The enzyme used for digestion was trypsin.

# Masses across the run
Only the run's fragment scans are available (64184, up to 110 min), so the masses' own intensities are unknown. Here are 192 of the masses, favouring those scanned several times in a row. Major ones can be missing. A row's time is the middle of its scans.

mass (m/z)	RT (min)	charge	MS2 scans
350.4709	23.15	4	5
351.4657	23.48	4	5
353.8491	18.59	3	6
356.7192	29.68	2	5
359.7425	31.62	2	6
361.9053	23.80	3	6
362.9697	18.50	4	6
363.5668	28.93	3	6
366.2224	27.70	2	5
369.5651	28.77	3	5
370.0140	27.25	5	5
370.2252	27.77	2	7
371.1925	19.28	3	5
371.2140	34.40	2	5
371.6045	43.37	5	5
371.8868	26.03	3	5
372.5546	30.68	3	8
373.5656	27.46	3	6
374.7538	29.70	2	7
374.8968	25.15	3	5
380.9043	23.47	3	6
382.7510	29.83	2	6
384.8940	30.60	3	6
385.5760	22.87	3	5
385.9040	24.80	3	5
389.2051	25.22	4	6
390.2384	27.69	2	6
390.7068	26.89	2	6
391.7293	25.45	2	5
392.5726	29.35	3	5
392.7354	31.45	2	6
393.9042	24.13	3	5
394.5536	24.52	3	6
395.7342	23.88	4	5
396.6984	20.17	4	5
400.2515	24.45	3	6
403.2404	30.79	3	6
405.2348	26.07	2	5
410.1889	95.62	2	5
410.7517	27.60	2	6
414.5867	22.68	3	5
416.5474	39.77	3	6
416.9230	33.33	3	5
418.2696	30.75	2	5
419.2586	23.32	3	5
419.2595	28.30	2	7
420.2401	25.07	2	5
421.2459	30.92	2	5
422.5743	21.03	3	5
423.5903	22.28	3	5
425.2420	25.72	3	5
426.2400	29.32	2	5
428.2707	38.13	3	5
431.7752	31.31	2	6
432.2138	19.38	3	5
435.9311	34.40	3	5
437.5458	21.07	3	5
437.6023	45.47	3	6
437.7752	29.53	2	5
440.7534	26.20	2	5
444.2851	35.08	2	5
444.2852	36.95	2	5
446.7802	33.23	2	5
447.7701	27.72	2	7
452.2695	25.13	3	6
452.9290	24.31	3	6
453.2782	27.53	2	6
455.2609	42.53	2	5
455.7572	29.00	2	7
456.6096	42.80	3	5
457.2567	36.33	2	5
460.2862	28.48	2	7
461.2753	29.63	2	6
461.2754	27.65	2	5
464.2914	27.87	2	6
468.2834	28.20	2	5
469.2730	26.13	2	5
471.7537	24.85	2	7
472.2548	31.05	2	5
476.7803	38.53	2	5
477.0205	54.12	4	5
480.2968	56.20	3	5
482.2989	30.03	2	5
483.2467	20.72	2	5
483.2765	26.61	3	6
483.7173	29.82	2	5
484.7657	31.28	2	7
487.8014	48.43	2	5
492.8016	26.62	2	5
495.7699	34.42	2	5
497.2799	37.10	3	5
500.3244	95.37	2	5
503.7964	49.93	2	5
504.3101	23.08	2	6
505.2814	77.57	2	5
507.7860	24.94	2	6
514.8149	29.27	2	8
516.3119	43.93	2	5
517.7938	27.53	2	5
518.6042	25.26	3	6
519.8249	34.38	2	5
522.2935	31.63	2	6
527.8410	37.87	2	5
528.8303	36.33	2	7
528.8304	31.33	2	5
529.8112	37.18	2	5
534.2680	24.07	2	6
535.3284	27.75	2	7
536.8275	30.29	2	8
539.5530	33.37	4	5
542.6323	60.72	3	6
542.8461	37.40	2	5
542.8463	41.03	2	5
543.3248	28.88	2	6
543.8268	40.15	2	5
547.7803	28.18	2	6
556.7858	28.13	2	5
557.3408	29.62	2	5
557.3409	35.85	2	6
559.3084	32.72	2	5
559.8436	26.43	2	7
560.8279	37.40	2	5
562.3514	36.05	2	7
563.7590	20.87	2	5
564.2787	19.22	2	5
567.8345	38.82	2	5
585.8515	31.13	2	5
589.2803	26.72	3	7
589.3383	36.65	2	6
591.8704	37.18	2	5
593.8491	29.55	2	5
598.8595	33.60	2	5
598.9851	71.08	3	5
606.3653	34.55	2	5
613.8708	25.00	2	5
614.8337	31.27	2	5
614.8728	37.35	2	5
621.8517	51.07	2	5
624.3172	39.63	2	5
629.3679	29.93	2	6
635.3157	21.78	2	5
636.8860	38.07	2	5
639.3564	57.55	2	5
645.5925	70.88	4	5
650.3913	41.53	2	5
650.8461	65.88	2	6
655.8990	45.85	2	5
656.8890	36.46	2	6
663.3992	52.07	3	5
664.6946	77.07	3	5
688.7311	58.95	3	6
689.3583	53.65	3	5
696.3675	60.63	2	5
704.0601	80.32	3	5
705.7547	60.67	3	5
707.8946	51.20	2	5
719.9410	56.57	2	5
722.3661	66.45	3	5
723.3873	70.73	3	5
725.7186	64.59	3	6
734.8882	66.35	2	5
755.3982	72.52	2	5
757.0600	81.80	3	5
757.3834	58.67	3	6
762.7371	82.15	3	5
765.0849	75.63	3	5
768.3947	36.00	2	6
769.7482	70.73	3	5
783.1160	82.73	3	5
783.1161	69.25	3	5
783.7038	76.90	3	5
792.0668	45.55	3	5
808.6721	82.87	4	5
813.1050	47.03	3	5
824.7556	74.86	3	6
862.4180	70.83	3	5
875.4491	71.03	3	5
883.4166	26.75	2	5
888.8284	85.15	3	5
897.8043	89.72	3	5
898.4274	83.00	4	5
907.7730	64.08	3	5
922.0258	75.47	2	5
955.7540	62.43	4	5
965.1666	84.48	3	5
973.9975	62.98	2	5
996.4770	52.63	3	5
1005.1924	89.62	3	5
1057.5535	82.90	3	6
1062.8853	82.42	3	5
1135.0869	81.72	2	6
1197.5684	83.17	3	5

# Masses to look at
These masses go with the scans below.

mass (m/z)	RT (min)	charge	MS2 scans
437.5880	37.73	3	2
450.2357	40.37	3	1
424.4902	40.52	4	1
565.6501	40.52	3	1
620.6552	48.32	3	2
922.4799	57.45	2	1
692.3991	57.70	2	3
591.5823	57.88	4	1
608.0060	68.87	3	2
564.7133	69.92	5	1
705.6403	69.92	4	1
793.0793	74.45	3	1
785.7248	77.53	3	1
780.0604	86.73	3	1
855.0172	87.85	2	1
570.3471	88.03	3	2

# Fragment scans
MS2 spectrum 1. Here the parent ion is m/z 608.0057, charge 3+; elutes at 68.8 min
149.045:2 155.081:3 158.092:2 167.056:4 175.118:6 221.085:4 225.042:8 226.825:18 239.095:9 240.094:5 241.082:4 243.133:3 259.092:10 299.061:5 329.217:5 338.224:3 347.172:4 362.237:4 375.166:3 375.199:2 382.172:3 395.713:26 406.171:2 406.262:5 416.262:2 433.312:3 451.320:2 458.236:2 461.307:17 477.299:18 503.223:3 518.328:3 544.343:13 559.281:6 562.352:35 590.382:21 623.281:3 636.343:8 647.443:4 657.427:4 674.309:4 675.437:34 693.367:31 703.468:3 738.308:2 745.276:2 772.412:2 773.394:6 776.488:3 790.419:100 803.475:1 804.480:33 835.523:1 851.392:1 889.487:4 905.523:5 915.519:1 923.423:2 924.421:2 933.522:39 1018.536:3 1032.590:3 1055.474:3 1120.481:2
Marked peaks: 790.419 (y(7)) | 933.522 (b(6)) | 562.352 (b(3)) | 675.437 (b(4)) | 804.480 (b(5)) | 693.367 (y(6)) | 395.713 (y(7)(2+)) | 461.307 (b(2)) | 544.343 (b(3)-H2O) | 259.092 (internal EE) | 636.343 (y(5)) | 175.118 (y(1)) | 773.394 (y(7)-NH3) | 905.523 (a(6)) | 241.082 (internal EE-H2O) | 657.427 (b(4)-H2O) | 362.237 (b(1)) | 647.443 (a(4)) | 889.487 (y(8)) | 243.133 (internal LE) | 1032.590 (b(7)) | 155.081 (internal PG) | 375.166 (internal PGGY) | 433.312 (a(2)) | 776.488 (a(5)) | 503.223 (internal PGGYQ) | 1018.536 (y(9)) | 416.262 (y(3)) | 158.092 (y(1)-NH3) | 406.171 (internal GGYQ) | 915.519 (b(6)-H2O)
Matches: {"[+304.2071]-GVTLEEVPGGYQLR": "confident"}

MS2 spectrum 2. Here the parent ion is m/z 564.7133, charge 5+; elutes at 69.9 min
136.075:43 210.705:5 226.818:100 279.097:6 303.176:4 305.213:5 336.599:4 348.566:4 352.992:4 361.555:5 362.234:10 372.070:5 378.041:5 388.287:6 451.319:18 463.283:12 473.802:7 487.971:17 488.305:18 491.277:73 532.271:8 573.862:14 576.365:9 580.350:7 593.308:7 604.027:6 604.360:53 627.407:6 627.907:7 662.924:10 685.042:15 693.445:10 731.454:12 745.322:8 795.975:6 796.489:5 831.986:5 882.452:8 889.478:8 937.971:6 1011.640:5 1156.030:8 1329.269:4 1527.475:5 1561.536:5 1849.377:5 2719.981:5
Marked peaks: 491.277 (b(2)) | 604.360 (b(3)) | 136.075 (imm Y) | 451.319 (y(1)) | 488.305 (y(7)(3+) 13C) | 487.971 (y(7)(3+)) | 685.042 (y(12)(3+)) | 463.283 (a(2)) | 731.454 (y(7)(2+)) | 693.445 (y(3)) | 362.234 (b(1)) | 662.924 (y(6)(2+)) | 576.365 (a(3)) | 882.452 (b(5)) | 627.907 (y(5)(2+) 13C) | 795.975 (y(8)(2+)) | 279.097 (internal YD) | 627.407 (y(5)(2+)) | 305.213 (cleaved tag)
Matches: {"[+304.2071]-GEIYDEAFEHAQK[+304.2071]LEK[+304.2071]": "confident"}

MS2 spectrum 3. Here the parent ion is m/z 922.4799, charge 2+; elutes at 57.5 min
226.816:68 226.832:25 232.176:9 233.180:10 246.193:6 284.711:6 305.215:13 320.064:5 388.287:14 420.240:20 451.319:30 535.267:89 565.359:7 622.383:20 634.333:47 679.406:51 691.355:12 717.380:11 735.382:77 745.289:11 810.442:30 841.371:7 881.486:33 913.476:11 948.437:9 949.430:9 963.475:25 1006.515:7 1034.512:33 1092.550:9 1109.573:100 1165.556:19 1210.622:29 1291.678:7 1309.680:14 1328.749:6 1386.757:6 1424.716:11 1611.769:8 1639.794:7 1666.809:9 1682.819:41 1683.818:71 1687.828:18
Marked peaks: 1109.573 (y(8)) | 535.267 (b(2)) | 735.382 (b(4)) | 679.406 (y(4)) | 634.333 (b(3)) | 1034.512 (b(7)) | 881.486 (y(6)) | 810.442 (y(5)) | 451.319 (y(1)) | 1210.622 (y(9)) | 963.475 (b(6)) | 622.383 (y(3)) | 420.240 (b(1)) | 1165.556 (b(8)) | 1309.680 (y(10)) | 305.215 (cleaved tag) | 1424.716 (y(11)) | 913.476 (parent-H2O(2+)) | 1092.550 (y(8)-NH3) | 1291.678 (y(10)-H2O) | 1006.515 (a(7)) | 565.359 (y(2))
Matches: {"[+304.2071]-DDVTPMAMGGNK[+304.2071]": "confident"}

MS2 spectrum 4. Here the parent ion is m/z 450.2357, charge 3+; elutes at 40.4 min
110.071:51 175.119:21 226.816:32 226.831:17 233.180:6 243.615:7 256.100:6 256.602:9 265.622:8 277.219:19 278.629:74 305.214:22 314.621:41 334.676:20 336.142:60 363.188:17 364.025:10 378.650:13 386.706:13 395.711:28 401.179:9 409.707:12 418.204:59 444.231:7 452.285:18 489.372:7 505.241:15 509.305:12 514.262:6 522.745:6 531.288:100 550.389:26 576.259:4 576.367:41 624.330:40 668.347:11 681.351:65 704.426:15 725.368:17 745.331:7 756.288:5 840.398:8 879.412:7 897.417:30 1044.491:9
Marked peaks: 531.288 (y(4)) | 681.351 (b(4)) | 418.204 (y(3)) | 110.071 (imm H) | 624.330 (b(3)) | 897.417 (y(8)) | 305.214 (cleaved tag) | 175.119 (y(1)) | 334.676 (y(5)(2+)) | 452.285 (b(1)) | 725.368 (y(6)) | 363.188 (y(6)(2+)) | 509.305 (b(2)) | 409.707 (b(5)(2+)) | 668.347 (y(5)) | 401.179 (y(3)-NH3) | 840.398 (y(7)) | 444.231 (parent-H2O(3+)) | 879.412 (y(8)-H2O) | 514.262 (y(4)-NH3)
Matches: {"[+304.2071]-FGDGHLNER": "confident"}

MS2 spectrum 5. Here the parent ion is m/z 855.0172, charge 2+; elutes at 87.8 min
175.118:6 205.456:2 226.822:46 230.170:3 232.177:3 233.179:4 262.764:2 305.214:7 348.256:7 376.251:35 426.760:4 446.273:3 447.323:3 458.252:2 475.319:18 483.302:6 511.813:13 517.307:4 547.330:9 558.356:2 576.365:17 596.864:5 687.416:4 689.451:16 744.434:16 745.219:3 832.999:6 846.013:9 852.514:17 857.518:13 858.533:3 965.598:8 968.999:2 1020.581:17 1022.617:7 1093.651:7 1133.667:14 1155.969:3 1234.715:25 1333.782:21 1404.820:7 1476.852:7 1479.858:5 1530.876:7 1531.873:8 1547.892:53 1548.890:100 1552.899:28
Marked peaks: 376.251 (b(1)) | 1234.715 (y(12)) | 1333.782 (y(13)) | 475.319 (b(2)) | 576.365 (b(3)) | 852.514 (b(5)) | 1020.581 (y(10)) | 689.451 (b(4)) | 744.434 (y(8)) | 1133.667 (y(11)) | 857.518 (y(9)) | 846.013 (parent-H2O(2+)) | 965.598 (b(6)) | 1022.617 (b(7)) | 1093.651 (b(8)) | 348.256 (a(1)) | 305.214 (cleaved tag) | 175.118 (y(1)) | 687.416 (y(7)) | 517.307 (y(5)) | 447.323 (a(2)) | 446.273 (y(4)) | 558.356 (b(3)-H2O)
Matches: {"[+304.2071]-AVTLYLGAVAATVR": "confident"}

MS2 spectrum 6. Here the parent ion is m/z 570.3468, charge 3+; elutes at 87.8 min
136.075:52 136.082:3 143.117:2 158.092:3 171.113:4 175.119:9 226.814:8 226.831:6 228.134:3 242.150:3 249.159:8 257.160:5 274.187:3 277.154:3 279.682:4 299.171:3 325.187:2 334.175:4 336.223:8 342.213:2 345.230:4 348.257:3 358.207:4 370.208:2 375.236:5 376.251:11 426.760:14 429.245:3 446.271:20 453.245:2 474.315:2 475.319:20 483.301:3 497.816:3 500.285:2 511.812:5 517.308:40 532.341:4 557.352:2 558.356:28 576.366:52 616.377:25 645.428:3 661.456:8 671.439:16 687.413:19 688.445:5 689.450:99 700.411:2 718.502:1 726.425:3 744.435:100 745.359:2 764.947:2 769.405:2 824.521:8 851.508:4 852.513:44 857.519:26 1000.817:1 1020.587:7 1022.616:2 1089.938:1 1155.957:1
The same neutral mass as scan 5, at another charge and at about the same time. Shared peaks include that scan's b(7), y(1), y(4), y(5), y(7), y(8), y(9) and y(10).
Marked peaks: 744.435 (y(8)) | 689.450 (b(4)) | 576.366 (b(3)) | 136.075 (imm Y) | 852.513 (b(5)) | 517.308 (y(5)) | 558.356 (b(3)-H2O) | 857.519 (y(9)) | 616.377 (y(6)) | 475.319 (b(2)) | 446.271 (y(4)) | 687.413 (y(7)) | 671.439 (b(4)-H2O) | 376.251 (b(1)) | 175.119 (y(1)) | 661.456 (a(4)) | 249.159 (internal LY-CO) | 824.521 (a(5)) | 1020.587 (y(10)) | 375.236 (y(3)) | 257.160 (y(2)-NH3) | 171.113 (internal LG) | 358.207 (y(3)-NH3) | 334.175 (internal YLG) | 242.150 (internal LGA) | 299.171 (internal GAVA) | 274.187 (y(2)) | 277.154 (internal LY) | 348.257 (a(1)) | 429.245 (y(4)-NH3) | 158.092 (y(1)-NH3) | 726.425 (y(8)-H2O) | 228.134 (internal GAV) | 500.285 (y(5)-NH3) | 143.117 (internal LG-CO) | 1022.616 (b(7))
Matches: {"[+304.2071]-AVTLYLGAVAATVR": "confident"}

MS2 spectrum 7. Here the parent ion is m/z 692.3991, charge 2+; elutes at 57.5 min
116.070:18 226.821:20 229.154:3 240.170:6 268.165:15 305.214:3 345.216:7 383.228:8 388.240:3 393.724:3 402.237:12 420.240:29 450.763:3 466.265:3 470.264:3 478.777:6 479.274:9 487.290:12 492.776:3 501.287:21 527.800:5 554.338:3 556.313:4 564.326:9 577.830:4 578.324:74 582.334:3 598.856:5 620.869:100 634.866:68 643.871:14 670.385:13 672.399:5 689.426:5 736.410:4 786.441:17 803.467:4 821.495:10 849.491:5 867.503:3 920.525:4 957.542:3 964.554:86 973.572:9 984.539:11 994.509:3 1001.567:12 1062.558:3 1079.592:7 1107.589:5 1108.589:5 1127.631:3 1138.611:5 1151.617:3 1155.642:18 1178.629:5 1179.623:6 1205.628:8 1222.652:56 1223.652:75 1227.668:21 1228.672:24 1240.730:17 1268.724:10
Marked peaks: 964.554 (y(9)) | 578.324 (b(8)(2+)) | 634.866 (b(9)(2+)) | 420.240 (b(1)) | 501.287 (b(6)(2+)) | 116.070 (y(1)) | 1155.642 (b(8)) | 1240.730 (a(9)) | 786.441 (b(4)-NH3) | 268.165 (y(3)-H2O) | 1001.567 (b(6)) | 984.539 (b(6)-NH3) | 1268.724 (b(9)) | 973.572 (a(6)) | 383.228 (y(4)) | 672.399 (b(3)-NH3) | 1138.611 (b(8)-NH3) | 689.426 (b(3)) | 803.467 (b(4)) | 450.763 (b(5)(2+)) | 229.154 (y(2)) | 466.265 (y(5)-H2O) | 492.776 (b(6)-NH3(2+)) | 305.214 (cleaved tag)
Matches: {"[+304.2071]-DLRNPTPGIP": "confident"}

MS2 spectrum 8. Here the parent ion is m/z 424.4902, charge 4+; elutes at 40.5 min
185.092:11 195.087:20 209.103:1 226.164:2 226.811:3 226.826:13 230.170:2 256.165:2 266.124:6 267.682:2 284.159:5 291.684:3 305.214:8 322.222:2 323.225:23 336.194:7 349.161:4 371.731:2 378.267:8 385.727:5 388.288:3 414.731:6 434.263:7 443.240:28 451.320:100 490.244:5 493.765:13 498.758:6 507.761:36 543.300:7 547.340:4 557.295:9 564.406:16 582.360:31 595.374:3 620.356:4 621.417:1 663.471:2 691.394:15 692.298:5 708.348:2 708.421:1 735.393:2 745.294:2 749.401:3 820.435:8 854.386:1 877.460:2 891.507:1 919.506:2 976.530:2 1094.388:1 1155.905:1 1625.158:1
Marked peaks: 451.320 (y(1)) | 507.761 (b(7)(2+)) | 582.360 (y(2)) | 443.240 (b(6)(2+)) | 557.295 (b(8)(2+)) | 305.214 (cleaved tag) | 336.194 (b(4)(2+)) | 498.758 (b(7)-H2O(2+)) | 385.727 (b(5)(2+)) | 291.684 (y(2)(2+)) | 226.164 (y(1)(2+)) | 209.103 (internal HA)
Matches: {"[+304.2071]-GHATVDEVMK[+304.2071]": "confident"}

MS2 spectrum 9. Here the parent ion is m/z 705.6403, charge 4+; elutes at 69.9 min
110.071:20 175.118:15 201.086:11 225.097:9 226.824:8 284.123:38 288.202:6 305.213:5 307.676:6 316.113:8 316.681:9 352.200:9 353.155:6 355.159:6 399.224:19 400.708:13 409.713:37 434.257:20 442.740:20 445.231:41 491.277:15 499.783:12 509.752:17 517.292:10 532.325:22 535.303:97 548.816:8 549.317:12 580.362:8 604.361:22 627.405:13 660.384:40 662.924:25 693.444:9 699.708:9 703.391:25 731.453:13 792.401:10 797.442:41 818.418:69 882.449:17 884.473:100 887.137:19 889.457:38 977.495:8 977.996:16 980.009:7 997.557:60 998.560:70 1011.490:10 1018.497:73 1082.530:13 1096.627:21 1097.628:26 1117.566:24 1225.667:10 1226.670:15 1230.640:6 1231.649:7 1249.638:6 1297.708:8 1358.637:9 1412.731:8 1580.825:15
Same neutral mass as scan 2, at another charge and at about the same time. Recurring here: that scan's b(2), b(3), b(5), y(3), y(5)(2+), y(6)(2+) and y(7)(2+).
Marked peaks: 662.924 (y(6)(2+)) | 604.361 (b(3)) | 110.071 (imm H) | 882.449 (b(5)) | 491.277 (b(2)) | 1082.530 (b(7)) | 627.405 (y(5)(2+)) | 731.453 (y(7)(2+)) | 1011.490 (b(6)) | 693.444 (y(3)) | 1358.637 (b(9)) | 580.362 (y(2)) | 305.213 (cleaved tag)
Matches: {"[+304.2071]-GEIYDEAFEHAQK[+304.2071]LEK[+304.2071]": "fairly confident"}
Probably mixed in: [+304.2071]-ETPADAEVISHQLMLR (3+, m/z 705.38): 175.118 (y(1)) | 288.202 (y(2)) | 532.325 (y(4)) | 535.303 (b(2)) | 660.384 (y(5)) | 703.391 (b(4)) | 797.442 (y(6)) | 818.418 (b(5)) | 884.473 (y(7)) | 889.457 (b(6)) | 997.557 (y(8)) | 1018.497 (b(7)) | 1096.627 (y(9)) | 1117.566 (b(8)) | 1225.667 (y(10))

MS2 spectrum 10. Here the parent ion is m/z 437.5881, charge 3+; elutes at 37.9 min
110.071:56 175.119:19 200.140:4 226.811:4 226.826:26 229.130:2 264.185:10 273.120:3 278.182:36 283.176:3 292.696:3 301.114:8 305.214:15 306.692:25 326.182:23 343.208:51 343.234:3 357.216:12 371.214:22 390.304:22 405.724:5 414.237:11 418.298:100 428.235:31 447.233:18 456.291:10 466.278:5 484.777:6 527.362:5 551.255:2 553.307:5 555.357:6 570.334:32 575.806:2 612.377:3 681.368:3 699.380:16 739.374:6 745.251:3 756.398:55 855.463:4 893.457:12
Marked peaks: 418.298 (b(1)) | 110.071 (imm H) | 756.398 (y(7)) | 343.208 (y(3)) | 278.182 (b(2)(2+)) | 570.334 (y(5)) | 428.235 (b(5)(2+)) | 306.692 (b(3)(2+)) | 326.182 (y(3)-NH3) | 390.304 (a(1)) | 371.214 (b(4)(2+)) | 175.119 (y(1)) | 447.233 (y(8)(2+)) | 699.380 (y(6)) | 305.214 (cleaved tag) | 893.457 (y(8)) | 456.291 (y(4)) | 301.114 (internal GEN) | 555.357 (b(2)) | 739.374 (y(7)-NH3) | 484.777 (b(6)(2+)) | 553.307 (y(5)-NH3) | 527.362 (a(2)) | 855.463 (b(5)) | 612.377 (b(3)) | 681.368 (y(6)-H2O) | 229.130 (y(2)-NH3)
Matches: {"[+304.2071]-LHGENIPAR": "confident"}

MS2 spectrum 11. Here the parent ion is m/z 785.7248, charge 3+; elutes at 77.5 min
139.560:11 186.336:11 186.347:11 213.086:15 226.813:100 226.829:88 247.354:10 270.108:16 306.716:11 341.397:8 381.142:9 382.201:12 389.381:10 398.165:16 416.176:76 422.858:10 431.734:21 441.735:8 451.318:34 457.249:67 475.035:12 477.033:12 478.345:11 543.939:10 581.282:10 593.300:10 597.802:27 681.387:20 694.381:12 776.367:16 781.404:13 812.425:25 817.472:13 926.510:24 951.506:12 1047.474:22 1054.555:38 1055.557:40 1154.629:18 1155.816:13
Marked peaks: 457.249 (y(4)) | 1047.474 (y(10)) | 776.367 (y(7)) | 781.404 (b(4)) | 951.506 (b(6)) | 694.381 (b(3)) | 581.282 (b(2))
Matches: {"[+304.2071]-EM[+15.9949]ISVANEIAEAGFDPQGR isolated at M+1": "leaning"}

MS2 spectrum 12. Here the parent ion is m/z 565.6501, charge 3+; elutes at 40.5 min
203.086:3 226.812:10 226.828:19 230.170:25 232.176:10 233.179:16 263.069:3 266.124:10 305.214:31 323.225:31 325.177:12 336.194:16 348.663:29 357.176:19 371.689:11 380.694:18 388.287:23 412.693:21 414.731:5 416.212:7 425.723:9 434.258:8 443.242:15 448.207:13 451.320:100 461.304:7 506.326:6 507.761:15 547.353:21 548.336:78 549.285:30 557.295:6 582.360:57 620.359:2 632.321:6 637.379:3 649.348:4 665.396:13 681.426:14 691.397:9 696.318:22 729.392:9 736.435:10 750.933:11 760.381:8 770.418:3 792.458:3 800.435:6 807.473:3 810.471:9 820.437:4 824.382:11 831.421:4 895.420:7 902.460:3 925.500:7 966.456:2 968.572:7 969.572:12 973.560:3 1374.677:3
Same neutral mass as scan 8, in a different charge state and at about the same time. Shared peaks include scan 8's b(4)(2+), b(6)(2+), b(7)(2+), b(8)(2+), y(1) and y(2).
Marked peaks: 451.320 (y(1)) | 582.360 (y(2)) | 305.214 (cleaved tag) | 336.194 (b(4)(2+)) | 507.761 (b(7)(2+)) | 443.242 (b(6)(2+)) | 681.426 (y(3)) | 810.471 (y(4)) | 925.500 (y(5)) | 557.295 (b(8)(2+)) | 792.458 (y(4)-H2O)
Matches: {"[+304.2071]-GHATVDEVMK[+304.2071]": "confident"}
Probably mixed in: [+304.2071]-EDM[+15.9949]QAAM[+15.9949]MK[+304.2071] (3+, m/z 565.62): 549.285 (b(2)) | 696.318 (b(3)) | 729.392 (y(3)) | 800.435 (y(4)) | 824.382 (b(4)) | 895.420 (b(5)) | 966.456 (b(6))

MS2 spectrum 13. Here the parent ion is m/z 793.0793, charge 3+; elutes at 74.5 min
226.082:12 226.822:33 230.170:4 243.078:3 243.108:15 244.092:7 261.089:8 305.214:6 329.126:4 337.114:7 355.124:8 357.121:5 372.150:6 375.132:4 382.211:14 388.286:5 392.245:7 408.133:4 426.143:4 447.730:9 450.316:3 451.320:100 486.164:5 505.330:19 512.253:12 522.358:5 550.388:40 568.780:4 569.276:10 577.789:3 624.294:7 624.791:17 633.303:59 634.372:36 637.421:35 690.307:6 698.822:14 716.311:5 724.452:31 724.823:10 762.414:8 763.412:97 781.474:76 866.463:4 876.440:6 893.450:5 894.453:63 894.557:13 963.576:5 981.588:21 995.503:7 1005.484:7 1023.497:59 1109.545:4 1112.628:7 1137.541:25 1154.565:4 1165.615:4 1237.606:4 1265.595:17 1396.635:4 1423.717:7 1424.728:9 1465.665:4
Marked peaks: 451.320 (y(1)) | 763.412 (b(4)) | 781.474 (y(5)) | 894.453 (b(5)) | 1023.497 (b(6)) | 550.388 (y(2)) | 634.372 (b(3)) | 637.421 (y(3)) | 724.452 (y(4)) | 1137.541 (b(7)) | 981.588 (y(7)) | 505.330 (b(2)) | 1265.595 (b(8)) | 243.108 (internal NQ) | 894.557 (y(6)) | 226.082 (internal EN-H2O) | 261.089 (internal EM) | 995.503 (a(6)) | 244.092 (internal EN) | 1112.628 (y(8)) | 392.245 (b(1)) | 1005.484 (b(6)-H2O) | 372.150 (internal ENQ) | 305.214 (cleaved tag) | 876.440 (b(5)-H2O) | 357.121 (internal MEN-H2O) | 963.576 (y(7)-H2O) | 1396.635 (b(9)) | 1109.545 (a(7)) | 375.132 (internal MEN) | 1237.606 (a(8)) | 866.463 (a(5)) | 1465.665 (b(10)-H2O) | 243.078 (internal EM-H2O)
Matches: {"[+304.2071]-SIEEMENQMSLGSSVK[+304.2071]": "confident"}

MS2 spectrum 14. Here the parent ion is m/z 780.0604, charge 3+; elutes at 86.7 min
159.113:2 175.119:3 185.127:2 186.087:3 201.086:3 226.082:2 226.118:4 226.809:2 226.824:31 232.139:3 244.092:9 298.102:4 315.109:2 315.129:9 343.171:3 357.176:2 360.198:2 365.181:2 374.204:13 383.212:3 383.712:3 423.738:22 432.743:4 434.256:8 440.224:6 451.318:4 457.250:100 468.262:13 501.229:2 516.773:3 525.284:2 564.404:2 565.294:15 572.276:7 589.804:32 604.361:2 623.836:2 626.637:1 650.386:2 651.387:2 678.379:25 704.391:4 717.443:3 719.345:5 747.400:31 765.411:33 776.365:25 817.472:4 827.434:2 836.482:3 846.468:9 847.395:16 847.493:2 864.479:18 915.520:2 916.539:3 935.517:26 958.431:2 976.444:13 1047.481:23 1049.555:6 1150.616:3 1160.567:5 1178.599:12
Marked peaks: 457.250 (y(4)) | 765.411 (b(4)) | 747.400 (b(4)-H2O) | 935.517 (b(6)) | 776.365 (y(7)) | 678.379 (b(3)) | 1047.481 (y(10)) | 864.479 (b(5)) | 847.395 (y(8)) | 565.294 (b(2)) | 976.444 (y(9)) | 1178.599 (b(8)) | 315.129 (internal ANE) | 244.092 (internal NE) | 846.468 (b(5)-H2O) | 434.256 (b(1)) | 572.276 (y(5)) | 440.224 (y(4)-NH3) | 1049.555 (b(7)) | 1160.567 (y(11)) | 719.345 (y(6)) | 226.118 (internal PQ) | 186.087 (internal AN) | 232.139 (y(2)) | 836.482 (a(5)) | 201.086 (internal AE) | 343.171 (y(3)-NH3) | 175.119 (y(1)) | 357.176 (internal NEI) | 226.082 (internal NE-H2O) | 958.431 (y(9)-H2O) | 650.386 (a(3)) | 185.127 (internal IA) | 360.198 (y(3))
Matches: {"[+304.2071]-EMISVANEIAEAGFDPQGR": "confident"}

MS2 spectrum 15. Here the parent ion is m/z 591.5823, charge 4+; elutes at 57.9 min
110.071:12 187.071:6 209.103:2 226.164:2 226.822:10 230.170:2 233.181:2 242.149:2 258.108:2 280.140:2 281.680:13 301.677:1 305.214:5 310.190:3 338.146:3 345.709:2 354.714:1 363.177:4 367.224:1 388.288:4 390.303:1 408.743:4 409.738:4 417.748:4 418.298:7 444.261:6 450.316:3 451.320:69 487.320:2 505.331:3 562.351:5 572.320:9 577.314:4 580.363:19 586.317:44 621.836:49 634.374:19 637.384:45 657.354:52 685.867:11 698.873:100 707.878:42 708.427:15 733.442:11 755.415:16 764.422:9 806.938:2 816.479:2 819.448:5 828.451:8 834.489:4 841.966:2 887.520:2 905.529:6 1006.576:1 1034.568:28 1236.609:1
Marked peaks: 698.873 (b(11)-H2O(2+)) | 451.320 (y(1)) | 657.354 (b(10)(2+)) | 621.836 (b(9)(2+)) | 637.384 (y(3)) | 586.317 (b(8)(2+)) | 707.878 (b(11)(2+)) | 1034.568 (b(7)) | 580.363 (y(2)) | 634.374 (b(3)) | 755.415 (b(12)-H2O(2+)) | 708.427 (y(4)) | 281.680 (y(2)-H2O(2+)) | 110.071 (imm H) | 733.442 (b(4)) | 764.422 (b(12)(2+)) | 828.451 (b(13)(2+)) | 418.298 (b(1)) | 187.071 (internal GE) | 905.529 (b(6)) | 562.351 (y(2)-H2O) | 305.214 (cleaved tag) | 819.448 (y(5)-NH3) | 834.489 (b(5)) | 409.738 (y(5)-H2O(2+)) | 577.314 (y(14)(3+)) | 505.331 (b(2)) | 338.146 (internal AEH) | 310.190 (y(3)-H2O(2+)) | 806.938 (y(13)-H2O(2+)) | 487.320 (b(2)-H2O) | 258.108 (internal AGE) | 209.103 (internal HA) | 345.709 (y(4)-H2O(2+)) | 887.520 (b(6)-H2O) | 242.149 (internal LQ) | 226.164 (y(1)(2+)) | 816.479 (b(5)-H2O) | 280.140 (internal HAA) | 1006.576 (a(7)) | 354.714 (y(4)(2+)) | 390.303 (a(1))
Matches: {"[+304.2071]-ISEVTAEHAATLQAGEK[+304.2071]": "confident"}

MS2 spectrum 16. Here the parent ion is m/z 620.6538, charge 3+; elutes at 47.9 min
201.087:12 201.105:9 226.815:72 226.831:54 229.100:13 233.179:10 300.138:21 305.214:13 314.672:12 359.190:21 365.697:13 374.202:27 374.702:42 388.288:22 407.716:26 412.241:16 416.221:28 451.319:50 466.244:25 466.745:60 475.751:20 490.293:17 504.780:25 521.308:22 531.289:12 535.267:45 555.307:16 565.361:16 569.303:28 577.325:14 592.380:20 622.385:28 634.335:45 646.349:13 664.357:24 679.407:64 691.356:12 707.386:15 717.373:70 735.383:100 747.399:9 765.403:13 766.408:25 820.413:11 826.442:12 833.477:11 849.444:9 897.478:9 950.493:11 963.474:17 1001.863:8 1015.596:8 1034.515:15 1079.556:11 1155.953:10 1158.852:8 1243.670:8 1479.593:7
Relative to scan 3, the neutral mass is about 15.99 Da heavier. The peaks in common include that scan's b(3), b(4), b(6), b(7), y(1), y(2), y(3) and y(4). Shifted by that mass: scan 3's y(5) to 826.442, y(6) to 897.478.
Marked peaks: 735.383 (b(4)) | 717.373 (b(4)-H2O) | 679.407 (y(4)) | 451.319 (y(1)) | 535.267 (b(2)) | 634.335 (b(3)) | 622.385 (y(3)) | 300.138 (internal PMA) | 963.474 (b(6)) | 565.361 (y(2)) | 1034.515 (b(7)) | 707.386 (a(4)) | 305.214 (cleaved tag) | 826.442 (y(5)) | 833.477 (y(6)-CH4SO) | 897.478 (y(6))
Matches: {"[+304.2071]-DDVTPMAM[+15.9949]GGNK[+304.2071]": "confident"}

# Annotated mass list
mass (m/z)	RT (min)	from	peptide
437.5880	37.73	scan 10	[+304.2071]-LHGENIPAR
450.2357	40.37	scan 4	[+304.2071]-FGDGHLNER
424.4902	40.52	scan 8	[+304.2071]-GHATVDEVMK[+304.2071]
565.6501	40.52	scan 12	[+304.2071]-GHATVDEVMK[+304.2071]
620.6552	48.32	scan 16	[+304.2071]-DDVTPMAM[+15.9949]GGNK[+304.2071]
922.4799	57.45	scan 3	[+304.2071]-DDVTPMAMGGNK[+304.2071]
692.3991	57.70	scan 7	[+304.2071]-DLRNPTPGIP
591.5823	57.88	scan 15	[+304.2071]-ISEVTAEHAATLQAGEK[+304.2071]
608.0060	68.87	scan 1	[+304.2071]-GVTLEEVPGGYQLR
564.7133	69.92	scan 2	[+304.2071]-GEIYDEAFEHAQK[+304.2071]LEK[+304.2071]
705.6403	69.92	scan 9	[+304.2071]-GEIYDEAFEHAQK[+304.2071]LEK[+304.2071]
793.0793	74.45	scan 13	[+304.2071]-SIEEMENQMSLGSSVK[+304.2071]
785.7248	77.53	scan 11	[+304.2071]-EM[+15.9949]ISVANEIAEAGFDPQGR isolated at M+1 (uncertain)
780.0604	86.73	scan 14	[+304.2071]-EMISVANEIAEAGFDPQGR
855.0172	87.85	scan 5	[+304.2071]-AVTLYLGAVAATVR
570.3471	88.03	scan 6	[+304.2071]-AVTLYLGAVAATVR